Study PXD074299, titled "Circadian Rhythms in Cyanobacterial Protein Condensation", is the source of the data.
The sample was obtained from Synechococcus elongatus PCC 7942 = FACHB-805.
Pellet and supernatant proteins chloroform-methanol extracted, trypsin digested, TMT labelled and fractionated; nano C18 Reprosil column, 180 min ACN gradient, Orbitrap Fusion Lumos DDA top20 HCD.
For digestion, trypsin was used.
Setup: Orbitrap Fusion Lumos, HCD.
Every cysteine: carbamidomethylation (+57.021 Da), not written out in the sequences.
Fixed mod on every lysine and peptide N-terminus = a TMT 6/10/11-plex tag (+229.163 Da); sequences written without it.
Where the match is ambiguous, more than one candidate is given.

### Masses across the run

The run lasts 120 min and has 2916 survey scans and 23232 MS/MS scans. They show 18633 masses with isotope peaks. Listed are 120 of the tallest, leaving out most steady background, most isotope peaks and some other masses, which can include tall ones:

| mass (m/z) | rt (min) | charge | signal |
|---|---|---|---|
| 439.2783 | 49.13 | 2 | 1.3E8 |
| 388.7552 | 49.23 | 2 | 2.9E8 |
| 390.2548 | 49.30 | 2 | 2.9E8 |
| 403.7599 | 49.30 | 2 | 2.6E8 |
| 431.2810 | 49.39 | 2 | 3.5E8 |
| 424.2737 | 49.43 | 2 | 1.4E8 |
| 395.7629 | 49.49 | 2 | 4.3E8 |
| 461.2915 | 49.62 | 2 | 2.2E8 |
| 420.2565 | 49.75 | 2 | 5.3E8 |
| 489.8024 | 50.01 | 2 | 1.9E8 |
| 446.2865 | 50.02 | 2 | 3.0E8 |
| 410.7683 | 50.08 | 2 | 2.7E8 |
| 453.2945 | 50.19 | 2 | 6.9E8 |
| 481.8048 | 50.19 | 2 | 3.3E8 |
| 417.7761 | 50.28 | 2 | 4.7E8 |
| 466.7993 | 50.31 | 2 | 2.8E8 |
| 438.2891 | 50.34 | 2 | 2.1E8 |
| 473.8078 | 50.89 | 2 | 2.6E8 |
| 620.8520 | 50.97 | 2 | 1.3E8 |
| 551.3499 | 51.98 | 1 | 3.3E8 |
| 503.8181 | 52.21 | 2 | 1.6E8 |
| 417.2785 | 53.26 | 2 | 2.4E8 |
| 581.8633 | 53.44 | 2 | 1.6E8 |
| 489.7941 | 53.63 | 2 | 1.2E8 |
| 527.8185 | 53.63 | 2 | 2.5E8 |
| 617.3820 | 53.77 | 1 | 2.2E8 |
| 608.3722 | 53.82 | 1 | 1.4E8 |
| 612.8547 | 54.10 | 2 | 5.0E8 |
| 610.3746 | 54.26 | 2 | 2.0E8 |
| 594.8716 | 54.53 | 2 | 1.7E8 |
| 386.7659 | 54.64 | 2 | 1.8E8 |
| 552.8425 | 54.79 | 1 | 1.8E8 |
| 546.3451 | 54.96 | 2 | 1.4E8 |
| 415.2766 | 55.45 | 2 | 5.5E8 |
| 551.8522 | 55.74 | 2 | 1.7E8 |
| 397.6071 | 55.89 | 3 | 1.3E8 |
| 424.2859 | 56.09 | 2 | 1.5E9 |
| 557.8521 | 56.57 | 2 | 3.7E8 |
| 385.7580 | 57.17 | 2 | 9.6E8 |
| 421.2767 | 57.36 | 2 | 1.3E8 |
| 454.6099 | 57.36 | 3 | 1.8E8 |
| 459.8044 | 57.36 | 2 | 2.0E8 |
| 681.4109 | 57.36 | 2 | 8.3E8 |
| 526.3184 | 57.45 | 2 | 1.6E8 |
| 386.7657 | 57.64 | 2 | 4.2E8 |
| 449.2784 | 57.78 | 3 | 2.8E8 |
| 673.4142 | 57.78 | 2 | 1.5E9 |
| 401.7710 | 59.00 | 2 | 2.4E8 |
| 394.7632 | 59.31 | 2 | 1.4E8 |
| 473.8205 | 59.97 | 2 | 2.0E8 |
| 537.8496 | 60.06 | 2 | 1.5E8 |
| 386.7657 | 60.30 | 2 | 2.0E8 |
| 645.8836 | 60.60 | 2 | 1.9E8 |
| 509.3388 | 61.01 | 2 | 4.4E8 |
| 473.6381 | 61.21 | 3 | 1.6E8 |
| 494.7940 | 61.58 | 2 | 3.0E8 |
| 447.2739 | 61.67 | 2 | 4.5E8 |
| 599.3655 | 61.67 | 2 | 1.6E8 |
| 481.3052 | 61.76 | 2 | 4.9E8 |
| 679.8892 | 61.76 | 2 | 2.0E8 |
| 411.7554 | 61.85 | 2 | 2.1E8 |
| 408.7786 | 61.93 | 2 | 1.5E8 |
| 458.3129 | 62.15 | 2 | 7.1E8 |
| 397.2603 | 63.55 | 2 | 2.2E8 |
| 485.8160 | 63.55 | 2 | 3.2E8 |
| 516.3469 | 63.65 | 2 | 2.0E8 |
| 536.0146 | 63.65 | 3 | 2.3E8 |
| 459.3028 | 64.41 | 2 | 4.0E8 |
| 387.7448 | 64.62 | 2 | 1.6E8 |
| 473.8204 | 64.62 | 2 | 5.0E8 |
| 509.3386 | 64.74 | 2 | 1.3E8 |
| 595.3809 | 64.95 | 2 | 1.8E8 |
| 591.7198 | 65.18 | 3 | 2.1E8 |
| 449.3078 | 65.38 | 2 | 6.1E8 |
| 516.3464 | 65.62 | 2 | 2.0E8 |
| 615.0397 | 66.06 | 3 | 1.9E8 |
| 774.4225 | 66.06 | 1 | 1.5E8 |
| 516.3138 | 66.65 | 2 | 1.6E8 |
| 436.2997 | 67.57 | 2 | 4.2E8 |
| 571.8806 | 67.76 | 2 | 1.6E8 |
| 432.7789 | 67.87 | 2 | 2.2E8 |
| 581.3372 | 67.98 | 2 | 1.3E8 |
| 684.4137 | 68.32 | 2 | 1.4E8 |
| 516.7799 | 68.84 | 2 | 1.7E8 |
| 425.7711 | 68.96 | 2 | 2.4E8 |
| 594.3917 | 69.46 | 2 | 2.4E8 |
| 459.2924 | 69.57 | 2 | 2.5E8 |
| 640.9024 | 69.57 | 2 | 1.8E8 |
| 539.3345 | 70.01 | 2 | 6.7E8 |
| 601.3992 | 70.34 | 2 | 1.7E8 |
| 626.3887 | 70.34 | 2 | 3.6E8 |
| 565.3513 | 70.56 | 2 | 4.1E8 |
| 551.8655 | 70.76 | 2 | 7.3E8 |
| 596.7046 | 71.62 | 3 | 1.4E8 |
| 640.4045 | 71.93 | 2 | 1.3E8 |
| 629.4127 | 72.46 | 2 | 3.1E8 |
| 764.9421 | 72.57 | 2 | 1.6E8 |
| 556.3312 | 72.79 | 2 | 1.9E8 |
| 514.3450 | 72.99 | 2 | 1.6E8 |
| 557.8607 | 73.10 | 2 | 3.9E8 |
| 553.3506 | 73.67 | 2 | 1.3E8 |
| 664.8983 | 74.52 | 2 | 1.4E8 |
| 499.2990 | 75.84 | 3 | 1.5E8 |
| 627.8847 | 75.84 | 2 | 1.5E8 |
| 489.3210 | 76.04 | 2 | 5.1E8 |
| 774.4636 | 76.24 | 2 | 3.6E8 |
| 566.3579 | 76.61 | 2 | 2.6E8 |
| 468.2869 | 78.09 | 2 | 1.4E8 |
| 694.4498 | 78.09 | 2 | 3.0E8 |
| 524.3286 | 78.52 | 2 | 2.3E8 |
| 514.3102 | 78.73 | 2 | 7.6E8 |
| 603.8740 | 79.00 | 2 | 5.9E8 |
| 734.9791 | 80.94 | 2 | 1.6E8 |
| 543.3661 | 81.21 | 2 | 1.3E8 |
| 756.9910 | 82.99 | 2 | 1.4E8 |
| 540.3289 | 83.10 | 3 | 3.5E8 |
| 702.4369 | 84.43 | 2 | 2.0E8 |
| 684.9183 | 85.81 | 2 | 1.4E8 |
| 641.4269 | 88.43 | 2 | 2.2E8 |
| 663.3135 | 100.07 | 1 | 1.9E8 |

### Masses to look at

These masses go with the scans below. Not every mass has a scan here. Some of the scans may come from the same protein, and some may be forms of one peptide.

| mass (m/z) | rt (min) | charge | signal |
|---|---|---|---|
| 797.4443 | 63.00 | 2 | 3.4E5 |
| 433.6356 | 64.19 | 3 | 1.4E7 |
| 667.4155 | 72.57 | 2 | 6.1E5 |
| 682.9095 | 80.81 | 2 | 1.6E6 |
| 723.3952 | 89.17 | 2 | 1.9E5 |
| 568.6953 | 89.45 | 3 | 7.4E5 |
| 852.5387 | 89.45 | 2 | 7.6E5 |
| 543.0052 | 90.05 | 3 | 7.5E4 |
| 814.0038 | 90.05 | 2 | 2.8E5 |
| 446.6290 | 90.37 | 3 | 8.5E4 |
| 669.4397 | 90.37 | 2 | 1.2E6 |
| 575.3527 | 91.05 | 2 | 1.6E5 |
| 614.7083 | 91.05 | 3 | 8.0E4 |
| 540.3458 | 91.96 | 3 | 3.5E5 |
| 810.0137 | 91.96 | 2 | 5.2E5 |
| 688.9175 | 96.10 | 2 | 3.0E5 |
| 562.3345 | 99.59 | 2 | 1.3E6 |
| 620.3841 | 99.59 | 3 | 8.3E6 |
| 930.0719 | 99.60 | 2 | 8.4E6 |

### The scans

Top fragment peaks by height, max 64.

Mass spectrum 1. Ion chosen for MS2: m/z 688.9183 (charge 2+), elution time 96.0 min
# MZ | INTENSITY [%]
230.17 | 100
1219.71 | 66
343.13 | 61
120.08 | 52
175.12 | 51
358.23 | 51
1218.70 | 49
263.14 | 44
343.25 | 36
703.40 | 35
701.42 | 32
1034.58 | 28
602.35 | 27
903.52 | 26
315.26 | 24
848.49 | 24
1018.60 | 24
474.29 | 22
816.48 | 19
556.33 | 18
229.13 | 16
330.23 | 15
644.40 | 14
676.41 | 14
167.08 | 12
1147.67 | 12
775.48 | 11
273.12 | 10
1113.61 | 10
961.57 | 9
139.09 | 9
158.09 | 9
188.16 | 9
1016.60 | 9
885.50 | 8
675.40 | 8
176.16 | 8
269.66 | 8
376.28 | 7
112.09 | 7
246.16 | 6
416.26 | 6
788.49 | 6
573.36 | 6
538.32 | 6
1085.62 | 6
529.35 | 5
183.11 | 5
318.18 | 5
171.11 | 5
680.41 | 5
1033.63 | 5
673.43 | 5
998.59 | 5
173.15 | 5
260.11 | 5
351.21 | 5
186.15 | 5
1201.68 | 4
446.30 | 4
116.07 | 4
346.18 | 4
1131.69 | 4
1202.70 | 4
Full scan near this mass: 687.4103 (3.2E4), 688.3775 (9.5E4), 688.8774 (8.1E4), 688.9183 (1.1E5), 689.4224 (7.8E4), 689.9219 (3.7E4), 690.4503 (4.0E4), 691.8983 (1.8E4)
Proposed peptides: {"LMQVFLGIAR": 0.99}
Protein: ABC1 atypical kinase-like domain-containing protein (Synpcc7942_0868, Q31PX1)
Assignments: intact tag (230.17), immonium F (120.08), y1 (175.12), b1 (343.25), b4 (701.42), y9 (1034.58), b3 (602.35), a1 (315.26), b5 (848.49), b7 (1018.60), b2 (474.29), y2-NH3 (229.13), y6 (676.41), y7 (775.48), b6 (961.57), y1-NH3 (158.09), immonium R-NH3 (112.09), y2 (246.16), y4 (416.26), y5 (529.35), int(FLG) (318.18), precursor-NH3^2 (680.41), a4 (673.43), a2 (446.30)

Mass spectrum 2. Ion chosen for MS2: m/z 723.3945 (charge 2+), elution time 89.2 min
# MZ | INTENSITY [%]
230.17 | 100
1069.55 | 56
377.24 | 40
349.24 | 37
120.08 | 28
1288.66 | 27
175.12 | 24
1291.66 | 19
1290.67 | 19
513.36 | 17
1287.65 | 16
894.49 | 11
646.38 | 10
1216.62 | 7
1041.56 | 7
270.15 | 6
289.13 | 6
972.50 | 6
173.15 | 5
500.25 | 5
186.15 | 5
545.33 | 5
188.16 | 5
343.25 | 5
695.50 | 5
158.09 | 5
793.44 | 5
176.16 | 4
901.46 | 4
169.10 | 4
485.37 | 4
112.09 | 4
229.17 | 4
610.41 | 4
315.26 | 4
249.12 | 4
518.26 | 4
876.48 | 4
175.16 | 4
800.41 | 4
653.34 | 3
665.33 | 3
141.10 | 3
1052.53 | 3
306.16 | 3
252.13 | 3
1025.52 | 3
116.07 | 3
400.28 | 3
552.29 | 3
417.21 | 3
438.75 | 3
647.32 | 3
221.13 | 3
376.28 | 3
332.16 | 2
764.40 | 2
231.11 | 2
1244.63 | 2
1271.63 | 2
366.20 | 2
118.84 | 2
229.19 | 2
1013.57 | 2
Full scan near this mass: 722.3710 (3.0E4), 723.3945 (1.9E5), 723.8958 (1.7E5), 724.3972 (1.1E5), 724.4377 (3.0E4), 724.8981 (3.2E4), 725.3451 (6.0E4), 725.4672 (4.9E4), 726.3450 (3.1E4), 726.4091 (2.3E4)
Proposed peptides: {"FPATFTFVMR": 0.99}
Protein: ABC1 atypical kinase-like domain-containing protein (Synpcc7942_0868, Q31PX1)
Assignments: intact tag (230.17), y9 (1069.55), b1 (377.24), a1 (349.24), immonium F (120.08), y1 (175.12), b6 (894.49), b4 (646.38), b7 (1041.56), int(PAT) (270.15), y2-NH3 (289.13), y8 (972.50), b3 (545.33), y1-NH3 (158.09), b5 (793.44), y7 (901.46), int(PA) (169.10), immonium R-NH3 (112.09), int(TF) (249.12), int(PATFT) (518.26), b6-H2O (876.48), y6 (800.41), y5 (653.34), int(PATFTF) (665.33), int(PA-CO) (141.10), y9-NH3 (1052.53), y2 (306.16), int(PAT-H2O) (252.13), y4 (552.29), int(PATF) (417.21), int(TF-CO) (221.13), int(VM) (231.11), a7 (1013.57)

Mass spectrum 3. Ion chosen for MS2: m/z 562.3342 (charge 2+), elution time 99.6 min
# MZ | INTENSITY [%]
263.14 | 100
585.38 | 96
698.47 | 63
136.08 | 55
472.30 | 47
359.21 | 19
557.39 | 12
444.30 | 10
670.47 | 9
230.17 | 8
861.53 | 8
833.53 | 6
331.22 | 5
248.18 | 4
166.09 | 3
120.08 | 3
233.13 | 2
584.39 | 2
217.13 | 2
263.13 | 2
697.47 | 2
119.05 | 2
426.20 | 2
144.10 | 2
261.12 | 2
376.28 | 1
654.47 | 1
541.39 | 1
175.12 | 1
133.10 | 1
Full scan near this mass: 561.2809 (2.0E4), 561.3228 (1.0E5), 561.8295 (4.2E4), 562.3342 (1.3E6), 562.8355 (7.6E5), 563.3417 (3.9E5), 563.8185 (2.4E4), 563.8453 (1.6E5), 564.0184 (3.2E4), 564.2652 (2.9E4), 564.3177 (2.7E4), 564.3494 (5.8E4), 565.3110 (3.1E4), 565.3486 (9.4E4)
Proposed peptides: {"ELLLYPF": 0.99}
Protein: Bicarbonate transport system permease protein CmpB (cmpB, Q55106)
Assignments: y2 (263.14), b3 (585.38), b4 (698.47), immonium Y (136.08), b2 (472.30), b1 (359.21), a3 (557.39), a2 (444.30), a4 (670.47), intact tag (230.17), b5 (861.53), a5 (833.53), a1 (331.22), y1 (166.09), immonium F (120.08), int(YP-CO) (233.13), y3 (426.20), int(YP) (261.12)

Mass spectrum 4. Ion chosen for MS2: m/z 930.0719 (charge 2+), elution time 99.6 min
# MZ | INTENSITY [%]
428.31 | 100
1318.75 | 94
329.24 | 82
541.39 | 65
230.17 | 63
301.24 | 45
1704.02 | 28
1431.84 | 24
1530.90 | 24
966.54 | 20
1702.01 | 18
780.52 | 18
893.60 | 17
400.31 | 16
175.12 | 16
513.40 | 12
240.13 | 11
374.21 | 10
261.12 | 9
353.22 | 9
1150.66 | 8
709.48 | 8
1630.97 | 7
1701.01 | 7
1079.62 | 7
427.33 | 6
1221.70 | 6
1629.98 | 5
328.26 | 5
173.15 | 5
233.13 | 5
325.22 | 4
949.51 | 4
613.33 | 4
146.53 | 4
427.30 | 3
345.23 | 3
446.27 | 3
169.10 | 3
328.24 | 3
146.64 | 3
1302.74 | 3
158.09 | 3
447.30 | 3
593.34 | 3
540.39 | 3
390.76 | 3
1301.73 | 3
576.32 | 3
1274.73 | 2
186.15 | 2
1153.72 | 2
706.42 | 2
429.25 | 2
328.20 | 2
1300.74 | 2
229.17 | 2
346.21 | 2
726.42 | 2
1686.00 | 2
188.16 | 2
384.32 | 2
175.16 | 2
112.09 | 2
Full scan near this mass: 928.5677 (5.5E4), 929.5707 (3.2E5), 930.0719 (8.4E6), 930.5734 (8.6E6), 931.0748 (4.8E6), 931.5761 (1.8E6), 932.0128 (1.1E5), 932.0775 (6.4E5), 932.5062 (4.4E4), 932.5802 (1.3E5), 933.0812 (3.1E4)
Proposed peptides: {"VVLPAALPYIFTGLR": 0.99}
Protein: Bicarbonate transport system permease protein CmpB (cmpB, Q55106)
Assignments: b2 (428.31), y12 (1318.75), b1 (329.24), b3 (541.39), intact tag (230.17), a1 (301.24), y13 (1431.84), y14 (1530.90), y8 (966.54), b6 (780.52), b7 (893.60), a2 (400.31), y1 (175.12), a3 (513.40), int(PAA) (240.13), int(LPY) (374.21), int(PY) (261.12), int(LPAA) (353.22), y10 (1150.66), b5 (709.48), y9 (1079.62), y11 (1221.70), int(PY-CO) (233.13), y8-NH3 (949.51), int(PAALPY) (613.33), y3 (345.23), y4 (446.27), int(PA) (169.10), y12-NH3 M+1 (1302.74), y1-NH3 (158.09), y5 (593.34), y12-NH3 (1301.73), y5-NH3 (576.32), b9 (1153.72), y6 (706.42), y4-NH3 (429.25), y3-NH3 (328.20), y12-H2O (1300.74), immonium R-NH3 (112.09)

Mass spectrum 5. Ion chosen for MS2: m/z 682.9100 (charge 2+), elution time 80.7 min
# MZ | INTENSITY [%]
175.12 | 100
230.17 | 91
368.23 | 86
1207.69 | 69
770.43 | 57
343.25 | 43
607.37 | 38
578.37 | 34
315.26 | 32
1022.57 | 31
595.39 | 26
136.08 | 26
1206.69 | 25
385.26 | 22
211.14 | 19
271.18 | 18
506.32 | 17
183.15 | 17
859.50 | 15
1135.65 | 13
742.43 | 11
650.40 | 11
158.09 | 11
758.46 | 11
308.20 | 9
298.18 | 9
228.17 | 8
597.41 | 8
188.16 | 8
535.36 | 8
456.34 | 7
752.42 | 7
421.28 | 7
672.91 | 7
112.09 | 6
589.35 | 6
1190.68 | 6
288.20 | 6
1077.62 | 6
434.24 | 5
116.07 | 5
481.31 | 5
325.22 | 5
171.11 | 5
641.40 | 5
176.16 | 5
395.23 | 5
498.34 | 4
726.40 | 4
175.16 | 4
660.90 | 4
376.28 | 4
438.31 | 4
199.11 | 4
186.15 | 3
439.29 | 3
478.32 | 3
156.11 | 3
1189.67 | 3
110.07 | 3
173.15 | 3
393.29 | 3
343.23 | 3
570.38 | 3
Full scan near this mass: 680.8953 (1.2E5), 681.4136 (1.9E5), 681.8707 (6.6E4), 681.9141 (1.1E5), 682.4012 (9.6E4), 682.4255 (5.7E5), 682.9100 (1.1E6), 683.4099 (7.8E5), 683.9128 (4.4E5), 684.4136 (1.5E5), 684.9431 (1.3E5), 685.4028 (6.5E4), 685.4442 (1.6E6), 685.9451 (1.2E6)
Proposed peptides: {"LYTYPPLLR": 0.99}
Protein: Sugar fermentation stimulation protein homolog (sfsA, Q31LJ9)
Assignments: y1 (175.12), intact tag (230.17), b4 (770.43), b1 (343.25), b3 (607.37), y5-NH3 (578.37), a1 (315.26), y8 (1022.57), y5 (595.39), immonium Y (136.08), int(PL) (211.14), y2-NH3 (271.18), b2 (506.32), int(PL-CO) (183.15), y7 (859.50), a4 (742.43), y1-NH3 (158.09), y6 (758.46), int(PPL) (308.20), b4-H2O (752.42), int(PPLL) (421.28), immonium R-NH3 (112.09), b3-H2O (589.35), y2 (288.20), b7 (1077.62), y4-NH3 (481.31), y4 (498.34), a2 (478.32)

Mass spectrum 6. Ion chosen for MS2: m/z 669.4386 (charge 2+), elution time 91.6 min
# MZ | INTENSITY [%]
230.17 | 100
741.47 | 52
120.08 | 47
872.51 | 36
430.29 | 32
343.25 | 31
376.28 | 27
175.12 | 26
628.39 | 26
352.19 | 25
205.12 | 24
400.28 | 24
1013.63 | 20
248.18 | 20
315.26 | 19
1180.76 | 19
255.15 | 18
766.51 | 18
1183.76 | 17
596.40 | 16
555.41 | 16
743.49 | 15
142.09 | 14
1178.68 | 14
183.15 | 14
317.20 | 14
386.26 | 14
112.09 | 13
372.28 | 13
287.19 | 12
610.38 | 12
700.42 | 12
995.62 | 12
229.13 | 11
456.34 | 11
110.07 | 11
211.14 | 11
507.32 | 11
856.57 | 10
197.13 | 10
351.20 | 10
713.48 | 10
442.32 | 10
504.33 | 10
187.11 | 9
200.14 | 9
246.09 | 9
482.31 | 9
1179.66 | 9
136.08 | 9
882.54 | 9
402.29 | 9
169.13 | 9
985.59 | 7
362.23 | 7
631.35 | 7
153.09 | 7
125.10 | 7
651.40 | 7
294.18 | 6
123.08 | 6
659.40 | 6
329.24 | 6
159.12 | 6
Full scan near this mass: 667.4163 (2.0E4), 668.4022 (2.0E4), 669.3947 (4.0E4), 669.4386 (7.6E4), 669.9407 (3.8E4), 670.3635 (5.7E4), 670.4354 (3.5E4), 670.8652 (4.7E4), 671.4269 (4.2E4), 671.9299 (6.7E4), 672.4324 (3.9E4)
Proposed peptides: {"LLSLSLPLPR": 0.99}
Protein: isochorismate synthase (Synpcc7942_2188, Q31L51)
Assignments: intact tag (230.17), b1 (343.25), y1 (175.12), a1 (315.26), y2-NH3 (255.15), b5 (743.49), immonium R-NH3 (112.09), y9 (995.62), b2 (456.34), b6 (856.57), y4 (482.31), y8 (882.54)

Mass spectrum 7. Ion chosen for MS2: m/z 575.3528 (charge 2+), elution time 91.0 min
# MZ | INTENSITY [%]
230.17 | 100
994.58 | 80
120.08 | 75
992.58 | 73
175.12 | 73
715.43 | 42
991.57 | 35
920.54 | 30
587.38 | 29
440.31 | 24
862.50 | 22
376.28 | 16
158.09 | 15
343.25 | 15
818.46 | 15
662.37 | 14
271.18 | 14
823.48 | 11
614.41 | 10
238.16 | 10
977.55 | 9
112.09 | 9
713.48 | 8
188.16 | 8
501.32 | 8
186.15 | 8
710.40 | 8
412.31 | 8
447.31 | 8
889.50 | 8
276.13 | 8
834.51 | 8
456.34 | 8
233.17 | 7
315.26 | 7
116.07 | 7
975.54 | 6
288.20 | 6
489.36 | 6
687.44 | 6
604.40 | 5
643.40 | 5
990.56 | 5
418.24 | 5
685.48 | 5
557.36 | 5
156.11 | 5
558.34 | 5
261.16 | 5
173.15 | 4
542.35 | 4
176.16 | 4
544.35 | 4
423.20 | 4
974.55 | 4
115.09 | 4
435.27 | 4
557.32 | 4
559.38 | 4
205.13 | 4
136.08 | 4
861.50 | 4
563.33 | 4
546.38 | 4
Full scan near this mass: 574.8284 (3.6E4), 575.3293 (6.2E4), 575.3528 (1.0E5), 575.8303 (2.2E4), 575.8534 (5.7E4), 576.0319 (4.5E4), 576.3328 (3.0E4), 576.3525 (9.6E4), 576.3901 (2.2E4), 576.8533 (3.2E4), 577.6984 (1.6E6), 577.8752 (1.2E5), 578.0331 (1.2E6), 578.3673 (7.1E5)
Proposed peptides: {"PLFQFLR": 0.99}
Protein: Bicarbonate transport system permease protein CmpB (cmpB, Q55106)
Assignments: intact tag (230.17), immonium F (120.08), y1 (175.12), b4 (715.43), b3 (587.38), b2 (440.31), b5 (862.50), y1-NH3 (158.09), y2-NH3 (271.18), y6 (823.48), immonium R-NH3 (112.09), y5 (710.40), a2 (412.31), a5 (834.51), y2 (288.20), a4 (687.44), y3-NH3 (418.24), int(FQF) (423.20), y3 (435.27), a3 (559.38), y4 (563.33)

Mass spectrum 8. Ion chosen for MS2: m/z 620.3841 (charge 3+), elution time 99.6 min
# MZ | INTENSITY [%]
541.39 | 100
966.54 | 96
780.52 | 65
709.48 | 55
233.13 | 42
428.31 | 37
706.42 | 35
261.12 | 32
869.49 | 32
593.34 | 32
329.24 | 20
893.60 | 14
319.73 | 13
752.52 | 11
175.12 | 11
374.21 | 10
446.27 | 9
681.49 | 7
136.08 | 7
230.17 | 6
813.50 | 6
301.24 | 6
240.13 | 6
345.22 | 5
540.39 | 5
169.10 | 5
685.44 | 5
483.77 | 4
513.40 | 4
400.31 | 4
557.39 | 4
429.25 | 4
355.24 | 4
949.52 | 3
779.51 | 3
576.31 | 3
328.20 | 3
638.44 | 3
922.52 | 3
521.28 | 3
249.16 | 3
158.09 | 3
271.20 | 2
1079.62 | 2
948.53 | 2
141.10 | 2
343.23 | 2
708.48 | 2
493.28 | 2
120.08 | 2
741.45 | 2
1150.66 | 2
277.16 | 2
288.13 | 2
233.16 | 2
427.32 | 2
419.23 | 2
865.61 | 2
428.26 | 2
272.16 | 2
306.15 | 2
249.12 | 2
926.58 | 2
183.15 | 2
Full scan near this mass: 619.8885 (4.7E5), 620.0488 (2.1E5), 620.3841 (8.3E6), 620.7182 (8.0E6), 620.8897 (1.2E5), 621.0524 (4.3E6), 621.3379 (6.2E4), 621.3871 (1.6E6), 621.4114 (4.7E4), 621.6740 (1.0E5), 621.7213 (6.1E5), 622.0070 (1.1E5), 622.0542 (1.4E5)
The same neutral mass as scan 4, in a different charge state and at about the same time. The peaks in common include scan 4's y1, y3, y4, y5, y6, y8, y9 and y10.
Proposed peptides: {"VVLPAALPYIFTGLR": 0.99}
Protein: Bicarbonate transport system permease protein CmpB (cmpB, Q55106)
Assignments: b3 (541.39), y8 (966.54), b6 (780.52), b5 (709.48), int(PY-CO) (233.13), b2 (428.31), y6 (706.42), int(PY) (261.12), y7 (869.49), y5 (593.34), b1 (329.24), b7 (893.60), a6 (752.52), y1 (175.12), int(LPY) (374.21), y4 (446.27), a5 (681.49), immonium Y (136.08), intact tag (230.17), a1 (301.24), int(PAA) (240.13), y3 (345.22), int(PA) (169.10), y8^2 (483.77), a3 (513.40), a2 (400.31), y4-NH3 (429.25), y8-NH3 (949.52), y5-NH3 (576.31), y3-NH3 (328.20), b4 (638.44), int(PYIF) (521.28), int(YI-CO) (249.16), y1-NH3 (158.09), y9 (1079.62), y8-H2O (948.53), int(PA-CO) (141.10), immonium F (120.08), y10 (1150.66), int(YI) (277.16), int(FTG-H2O) (288.13), int(IFTG) (419.23), a7 (865.61), y4-H2O (428.26), int(TGL) (272.16), int(FTG) (306.15), int(FT) (249.12)

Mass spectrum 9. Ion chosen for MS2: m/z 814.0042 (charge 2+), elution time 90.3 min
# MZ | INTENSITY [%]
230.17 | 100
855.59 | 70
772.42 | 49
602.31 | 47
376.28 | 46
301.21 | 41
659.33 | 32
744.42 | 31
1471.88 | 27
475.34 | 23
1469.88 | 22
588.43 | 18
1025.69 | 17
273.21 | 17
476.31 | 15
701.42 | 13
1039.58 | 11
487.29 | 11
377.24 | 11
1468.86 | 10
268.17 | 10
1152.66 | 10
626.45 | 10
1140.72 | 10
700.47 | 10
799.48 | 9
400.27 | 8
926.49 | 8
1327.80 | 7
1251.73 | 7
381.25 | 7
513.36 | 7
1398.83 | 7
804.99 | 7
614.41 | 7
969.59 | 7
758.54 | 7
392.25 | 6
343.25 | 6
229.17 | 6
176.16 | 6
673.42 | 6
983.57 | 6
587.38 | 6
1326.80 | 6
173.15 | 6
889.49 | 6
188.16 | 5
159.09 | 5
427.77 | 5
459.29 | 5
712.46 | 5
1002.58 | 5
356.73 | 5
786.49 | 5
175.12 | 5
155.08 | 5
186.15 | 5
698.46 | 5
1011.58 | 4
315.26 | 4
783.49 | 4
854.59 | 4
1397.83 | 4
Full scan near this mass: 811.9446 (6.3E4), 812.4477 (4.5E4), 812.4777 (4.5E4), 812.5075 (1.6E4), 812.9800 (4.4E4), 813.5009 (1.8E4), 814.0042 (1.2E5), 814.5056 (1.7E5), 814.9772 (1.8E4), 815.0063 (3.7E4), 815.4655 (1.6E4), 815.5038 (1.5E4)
Proposed peptides: {"AWDGLPGLLVK": 0.99}
Protein: Lipid-A-disaccharide synthase (Synpcc7942_1378, Q31NG1)
Assignments: intact tag (230.17), y6 (855.59), b5 (772.42), b3 (602.31), y1 (376.28), b1 (301.21), b4 (659.33), a5 (744.42), y2 (475.34), y3 (588.43), y8 (1025.69), a1 (273.21), b8 (1039.58), b2 (487.29), int(GLP) (268.17), b9 (1152.66), y9 (1140.72), b7 (926.49), y10 M+1 (1327.80), b10 (1251.73), int(LPGL) (381.25), y5 (758.54), y10 (1326.80), immonium W (159.09), a2 (459.29), int(PG) (155.08), a8 (1011.58)

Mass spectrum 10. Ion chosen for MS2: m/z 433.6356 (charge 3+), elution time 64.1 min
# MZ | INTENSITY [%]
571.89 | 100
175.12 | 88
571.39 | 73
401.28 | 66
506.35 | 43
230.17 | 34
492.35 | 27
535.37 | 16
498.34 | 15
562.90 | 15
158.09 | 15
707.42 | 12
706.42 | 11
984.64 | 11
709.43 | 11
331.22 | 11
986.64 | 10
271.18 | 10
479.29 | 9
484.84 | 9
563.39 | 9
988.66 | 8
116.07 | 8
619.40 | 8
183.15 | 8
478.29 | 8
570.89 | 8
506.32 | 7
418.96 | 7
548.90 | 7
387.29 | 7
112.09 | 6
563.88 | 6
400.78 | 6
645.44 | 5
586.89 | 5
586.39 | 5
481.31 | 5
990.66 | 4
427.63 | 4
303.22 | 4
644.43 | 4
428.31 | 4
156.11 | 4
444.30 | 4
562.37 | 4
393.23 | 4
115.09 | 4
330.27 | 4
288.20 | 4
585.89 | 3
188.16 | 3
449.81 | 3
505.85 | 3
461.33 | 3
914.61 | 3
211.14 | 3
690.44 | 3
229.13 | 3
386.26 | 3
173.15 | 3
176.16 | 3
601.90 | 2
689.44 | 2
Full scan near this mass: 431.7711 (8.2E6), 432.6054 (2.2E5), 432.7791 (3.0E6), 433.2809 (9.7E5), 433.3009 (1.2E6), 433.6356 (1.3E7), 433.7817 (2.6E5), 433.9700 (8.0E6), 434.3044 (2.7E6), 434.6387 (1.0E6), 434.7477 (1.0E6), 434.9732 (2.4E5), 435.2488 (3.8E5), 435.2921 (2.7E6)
Proposed peptides: {"TLKPILR": 0.99}
Protein: Thioredoxin reductase (Synpcc7942_0623, Q31QL4)
Assignments: y1 (175.12), y3 (401.28), b5^2 (506.35), intact tag (230.17), y4 (498.34), b6^2 (562.90), y1-NH3 (158.09), b1 (331.22), y2-NH3 (271.18), y6^2 (484.84), b6^2 M+1 (563.39), immonium R-NH3 (112.09), y4-NH3 (481.31), precursor-H2O^3 (427.63), a1 (303.22), y5^2 (428.31), b2 (444.30), y2 (288.20), b4^2 (449.81)

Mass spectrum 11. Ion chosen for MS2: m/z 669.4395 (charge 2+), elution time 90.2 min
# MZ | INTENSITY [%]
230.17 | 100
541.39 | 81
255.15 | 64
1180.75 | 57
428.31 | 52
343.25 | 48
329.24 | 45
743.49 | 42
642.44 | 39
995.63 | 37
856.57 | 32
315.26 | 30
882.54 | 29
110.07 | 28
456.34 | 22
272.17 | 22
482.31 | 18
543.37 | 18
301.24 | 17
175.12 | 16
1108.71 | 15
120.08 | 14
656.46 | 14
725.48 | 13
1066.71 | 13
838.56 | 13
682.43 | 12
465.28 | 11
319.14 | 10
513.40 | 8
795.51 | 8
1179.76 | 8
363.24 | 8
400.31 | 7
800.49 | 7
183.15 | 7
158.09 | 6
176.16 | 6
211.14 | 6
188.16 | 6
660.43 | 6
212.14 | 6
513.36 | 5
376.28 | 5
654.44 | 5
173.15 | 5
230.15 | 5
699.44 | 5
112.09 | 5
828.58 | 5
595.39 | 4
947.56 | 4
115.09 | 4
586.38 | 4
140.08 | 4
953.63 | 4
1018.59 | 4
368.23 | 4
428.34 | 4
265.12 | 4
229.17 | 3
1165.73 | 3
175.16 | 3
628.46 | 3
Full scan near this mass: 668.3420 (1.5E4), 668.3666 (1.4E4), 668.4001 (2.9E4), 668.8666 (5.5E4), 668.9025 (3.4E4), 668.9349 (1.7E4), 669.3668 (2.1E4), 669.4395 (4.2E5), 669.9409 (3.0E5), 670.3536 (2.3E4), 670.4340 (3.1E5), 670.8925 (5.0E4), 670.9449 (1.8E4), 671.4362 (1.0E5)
Same precursor as scan 6. Recurring here: scan 6's b1, b2, b5, b6, y1, y4, y8 and y9.
Proposed peptides: {"LLSLSLPLPR": 0.99}
Protein: isochorismate synthase (Synpcc7942_2188, Q31L51)
Assignments: intact tag (230.17), y2-NH3 (255.15), b1 (343.25), b5 (743.49), y9 (995.63), b6 (856.57), a1 (315.26), y8 (882.54), b2 (456.34), y2 (272.17), y4 (482.31), b3 (543.37), y1 (175.12), b4 (656.46), b5-H2O (725.48), b8 (1066.71), b6-H2O (838.56), y6 (682.43), y4-NH3 (465.28), y7 (795.51), int(LP-CO) (183.15), y1-NH3 (158.09), int(LP) (211.14), precursor-H2O^2 (660.43), immonium R-NH3 (112.09), a6 (828.58), y5 (595.39), b7 (953.63), y3-NH3 (368.23), a2 (428.34), a4 (628.46)

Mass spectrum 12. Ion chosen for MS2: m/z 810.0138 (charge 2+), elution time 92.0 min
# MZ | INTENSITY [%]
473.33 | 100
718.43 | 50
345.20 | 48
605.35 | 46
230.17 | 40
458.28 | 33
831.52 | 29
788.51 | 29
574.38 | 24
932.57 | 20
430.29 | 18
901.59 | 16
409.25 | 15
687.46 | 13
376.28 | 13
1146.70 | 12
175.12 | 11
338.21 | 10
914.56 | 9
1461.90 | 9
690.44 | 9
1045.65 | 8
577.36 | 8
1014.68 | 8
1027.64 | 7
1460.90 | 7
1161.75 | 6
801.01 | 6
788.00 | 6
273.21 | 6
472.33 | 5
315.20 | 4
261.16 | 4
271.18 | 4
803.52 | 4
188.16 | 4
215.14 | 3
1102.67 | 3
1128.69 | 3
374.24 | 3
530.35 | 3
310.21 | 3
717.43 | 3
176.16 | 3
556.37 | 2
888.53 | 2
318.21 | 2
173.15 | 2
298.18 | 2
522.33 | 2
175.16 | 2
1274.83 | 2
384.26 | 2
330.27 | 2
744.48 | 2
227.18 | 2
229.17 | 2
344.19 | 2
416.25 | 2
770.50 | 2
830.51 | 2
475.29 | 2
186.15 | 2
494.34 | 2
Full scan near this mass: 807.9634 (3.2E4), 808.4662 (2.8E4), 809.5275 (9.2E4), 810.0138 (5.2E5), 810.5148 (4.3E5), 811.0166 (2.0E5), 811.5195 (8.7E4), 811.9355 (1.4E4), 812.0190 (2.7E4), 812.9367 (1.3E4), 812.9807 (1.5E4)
Proposed peptides: {"DIFLITLTPK": 0.99}
Protein: Multisubunit sodium/proton antiporter, MrpE subunit (Synpcc7942_1472, Q31N67)
Assignments: y2 (473.33), b4 (718.43), b1 (345.20), b3 (605.35), intact tag (230.17), b2 (458.28), b5 (831.52), y5 (788.51), y3 (574.38), b6 (932.57), a2 (430.29), y6 (901.59), y4 (687.46), y1 (376.28), b8 (1146.70), b6-H2O (914.56), a4 (690.44), b7 (1045.65), a3 (577.36), y7 (1014.68), b7-H2O (1027.64), y8 (1161.75), precursor-H2O^2 (801.01), int(IF) (261.16), a5 (803.52), int(IT) (215.14), b8-H2O (1128.69), int(IFL) (374.24), y3-H2O (556.37), y9 (1274.83), int(LI) (227.18), y5-H2O (770.50), int(FLIT) (475.29)

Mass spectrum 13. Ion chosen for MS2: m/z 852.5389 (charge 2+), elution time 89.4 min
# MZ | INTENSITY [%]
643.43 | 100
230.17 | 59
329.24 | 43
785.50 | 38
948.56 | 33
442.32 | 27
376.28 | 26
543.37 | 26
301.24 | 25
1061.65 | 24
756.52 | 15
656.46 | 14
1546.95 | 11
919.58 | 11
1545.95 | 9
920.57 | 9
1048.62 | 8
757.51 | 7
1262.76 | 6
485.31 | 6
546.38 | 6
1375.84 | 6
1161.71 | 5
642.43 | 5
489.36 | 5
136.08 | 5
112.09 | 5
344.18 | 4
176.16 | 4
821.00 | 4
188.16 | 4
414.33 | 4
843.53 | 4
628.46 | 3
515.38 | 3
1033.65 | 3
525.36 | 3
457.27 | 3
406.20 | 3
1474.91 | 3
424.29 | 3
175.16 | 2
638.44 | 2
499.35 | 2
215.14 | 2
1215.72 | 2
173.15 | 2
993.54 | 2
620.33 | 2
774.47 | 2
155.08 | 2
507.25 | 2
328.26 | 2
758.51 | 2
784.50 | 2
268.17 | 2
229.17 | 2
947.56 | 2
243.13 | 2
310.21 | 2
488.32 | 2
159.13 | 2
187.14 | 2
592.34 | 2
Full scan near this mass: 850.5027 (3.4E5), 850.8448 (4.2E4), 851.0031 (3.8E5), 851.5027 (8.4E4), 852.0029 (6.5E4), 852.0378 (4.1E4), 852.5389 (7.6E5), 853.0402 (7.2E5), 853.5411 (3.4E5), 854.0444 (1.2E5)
Proposed peptides: {"VLTLEYLPGIK": 0.99}
Protein: ABC1 atypical kinase-like domain-containing protein (Synpcc7942_0868, Q31PX1)
Assignments: y4 (643.43), intact tag (230.17), b1 (329.24), b5 (785.50), b6 (948.56), b2 (442.32), y1 (376.28), b3 (543.37), a1 (301.24), b7 (1061.65), y5 (756.52), b4 (656.46), y6 (919.58), a6 (920.57), y7 (1048.62), a5 (757.51), y9 (1262.76), y3 (546.38), y10 (1375.84), y8 (1161.71), y2 (489.36), immonium Y (136.08), int(TLE) (344.18), a2 (414.33), precursor-H2O^2 (843.53), a4 (628.46), a3 (515.38), a7 (1033.65), b3-H2O (525.36), int(LTLE) (457.27), int(LEY) (406.20), b4-H2O (638.44), int(LT) (215.14), b9 (1215.72), int(PG) (155.08), int(TLEY) (507.25), a5 M+1 (758.51), int(LPG) (268.17), int(LE) (243.13), int(LT-CO) (187.14)

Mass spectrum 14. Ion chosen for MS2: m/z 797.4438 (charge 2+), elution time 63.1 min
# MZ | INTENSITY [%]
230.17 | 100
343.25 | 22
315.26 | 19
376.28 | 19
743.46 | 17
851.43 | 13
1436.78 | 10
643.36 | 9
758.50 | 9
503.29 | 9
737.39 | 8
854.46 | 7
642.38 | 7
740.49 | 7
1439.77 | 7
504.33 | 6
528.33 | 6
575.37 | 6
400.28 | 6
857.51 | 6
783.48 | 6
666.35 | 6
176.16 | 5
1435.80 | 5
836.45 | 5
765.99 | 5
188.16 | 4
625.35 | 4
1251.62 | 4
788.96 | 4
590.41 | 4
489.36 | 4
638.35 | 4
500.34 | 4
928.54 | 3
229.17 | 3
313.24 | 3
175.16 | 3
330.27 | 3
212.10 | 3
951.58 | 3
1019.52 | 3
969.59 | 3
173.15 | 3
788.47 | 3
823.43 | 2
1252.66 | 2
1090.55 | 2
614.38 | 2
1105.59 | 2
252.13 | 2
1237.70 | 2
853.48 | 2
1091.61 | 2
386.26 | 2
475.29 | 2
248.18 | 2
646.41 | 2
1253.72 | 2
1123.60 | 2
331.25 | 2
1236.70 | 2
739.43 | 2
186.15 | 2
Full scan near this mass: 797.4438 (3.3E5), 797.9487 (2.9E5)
Proposed peptides: {"ICYANPAAQK": 0.99}
Protein: Response regulator receiver modulated diguanylate cyclase/phosphodiesterase with PAS/PAC sensor(S) (Synpcc7942_1355, Q31NI4)
Assignments: intact tag (230.17), b1 (343.25), a1 (315.26), y1 (376.28), y5 (743.46), b5 (851.43), b2 (503.29), b4 (737.39), y2 (504.33), y3 (575.37), y6 (857.51), b3 (666.35), a3 (638.35), y7 (928.54), b7 (1019.52), a5 (823.43), b8 (1090.55), y8 (1091.61), a2 (475.29), y4 (646.41)

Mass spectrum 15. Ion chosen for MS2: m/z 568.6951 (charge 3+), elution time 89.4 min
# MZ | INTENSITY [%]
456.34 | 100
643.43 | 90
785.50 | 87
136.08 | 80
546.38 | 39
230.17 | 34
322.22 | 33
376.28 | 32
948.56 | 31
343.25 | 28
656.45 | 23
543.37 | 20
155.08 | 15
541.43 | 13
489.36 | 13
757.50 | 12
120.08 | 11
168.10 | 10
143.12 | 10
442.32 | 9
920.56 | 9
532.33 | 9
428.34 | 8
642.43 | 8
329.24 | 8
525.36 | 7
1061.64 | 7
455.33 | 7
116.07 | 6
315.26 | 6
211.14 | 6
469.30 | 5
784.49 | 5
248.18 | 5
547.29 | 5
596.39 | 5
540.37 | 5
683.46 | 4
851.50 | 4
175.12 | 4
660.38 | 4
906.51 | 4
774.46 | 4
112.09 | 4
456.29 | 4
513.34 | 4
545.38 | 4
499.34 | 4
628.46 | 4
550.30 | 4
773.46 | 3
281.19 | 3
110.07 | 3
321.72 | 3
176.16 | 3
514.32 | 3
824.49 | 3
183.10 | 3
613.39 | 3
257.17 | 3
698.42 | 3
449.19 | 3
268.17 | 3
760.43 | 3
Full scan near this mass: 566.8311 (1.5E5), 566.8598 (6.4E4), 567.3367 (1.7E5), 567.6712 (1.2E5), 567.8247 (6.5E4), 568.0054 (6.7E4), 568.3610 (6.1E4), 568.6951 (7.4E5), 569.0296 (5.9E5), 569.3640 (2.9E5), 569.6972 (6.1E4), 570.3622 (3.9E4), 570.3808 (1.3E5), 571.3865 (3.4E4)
Same neutral mass as scan 13, in a different charge state and at about the same time. The peaks in common include scan 13's b4, b5, b6, b7, y1, y2, y3 and y4.
Proposed peptides: {"VLTLEYLPGIK": 0.99}
Protein: ABC1 atypical kinase-like domain-containing protein (Synpcc7942_0868, Q31PX1)
Assignments: y4 (643.43), b5 (785.50), immonium Y (136.08), y3 (546.38), intact tag (230.17), y4^2 (322.22), y1 (376.28), b6 (948.56), b4 (656.45), b3 (543.37), int(PG) (155.08), y2 (489.36), a5 (757.50), b2 (442.32), a6 (920.56), b1 (329.24), b3-H2O (525.36), b7 (1061.64), int(LP) (211.14), a4 (628.46), int(LPG) (268.17)

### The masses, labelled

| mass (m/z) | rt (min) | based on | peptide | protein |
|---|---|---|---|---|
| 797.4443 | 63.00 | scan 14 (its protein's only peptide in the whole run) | ICYANPAAQK | Response regulator receiver modulated diguanylate cyclase/phosphodiesterase with PAS/PAC sensor(S) (Q31NI4) (rests on one peptide) |
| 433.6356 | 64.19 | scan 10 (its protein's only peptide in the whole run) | TLKPILR | Thioredoxin reductase (Q31QL4) (rests on one peptide) |
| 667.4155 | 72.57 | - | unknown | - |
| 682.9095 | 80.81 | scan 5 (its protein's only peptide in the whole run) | LYTYPPLLR | sfsA (rests on one peptide) |
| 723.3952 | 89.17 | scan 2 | FPATFTFVMR | ABC1 atypical kinase-like domain-containing protein (Q31PX1) |
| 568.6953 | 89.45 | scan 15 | VLTLEYLPGIK | ABC1 atypical kinase-like domain-containing protein (Q31PX1) |
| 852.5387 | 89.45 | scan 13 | VLTLEYLPGIK | ABC1 atypical kinase-like domain-containing protein (Q31PX1) |
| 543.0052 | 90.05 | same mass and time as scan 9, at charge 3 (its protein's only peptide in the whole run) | AWDGLPGLLVK | Lipid-A-disaccharide synthase (Q31NG1) (rests on one peptide) |
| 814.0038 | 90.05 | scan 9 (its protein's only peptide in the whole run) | AWDGLPGLLVK | Lipid-A-disaccharide synthase (Q31NG1) (rests on one peptide) |
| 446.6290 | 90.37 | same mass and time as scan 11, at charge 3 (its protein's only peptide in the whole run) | LLSLSLPLPR | isochorismate synthase (Q31L51) (rests on one peptide) |
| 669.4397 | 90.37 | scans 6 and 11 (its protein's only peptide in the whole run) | LLSLSLPLPR | isochorismate synthase (Q31L51) (rests on one peptide) |
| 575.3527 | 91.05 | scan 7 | PLFQFLR | cmpB |
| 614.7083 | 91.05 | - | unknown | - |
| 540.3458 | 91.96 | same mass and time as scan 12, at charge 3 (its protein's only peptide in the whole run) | DIFLITLTPK | Multisubunit sodium/proton antiporter, MrpE subunit (Q31N67) (rests on one peptide) |
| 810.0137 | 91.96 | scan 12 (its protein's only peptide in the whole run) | DIFLITLTPK | Multisubunit sodium/proton antiporter, MrpE subunit (Q31N67) (rests on one peptide) |
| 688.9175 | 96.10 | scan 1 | LMQVFLGIAR | ABC1 atypical kinase-like domain-containing protein (Q31PX1) |
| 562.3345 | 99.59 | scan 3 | ELLLYPF | cmpB |
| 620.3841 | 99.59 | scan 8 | VVLPAALPYIFTGLR | cmpB |
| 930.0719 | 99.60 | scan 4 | VVLPAALPYIFTGLR | cmpB |

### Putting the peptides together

- Scans 1, 2, 13 and 15: 3 peptides of ABC1 atypical kinase-like domain-containing protein (Synpcc7942_0868, Q31PX1). These scans cover residues 264-274, 345-354 and 418-427 of its 582 residues.
- Scans 3, 4, 7 and 8: 3 peptides of Bicarbonate transport system permease protein CmpB (cmpB, Q55106). These scans cover residues 66-72, 123-129 and 196-210 of its 278 residues.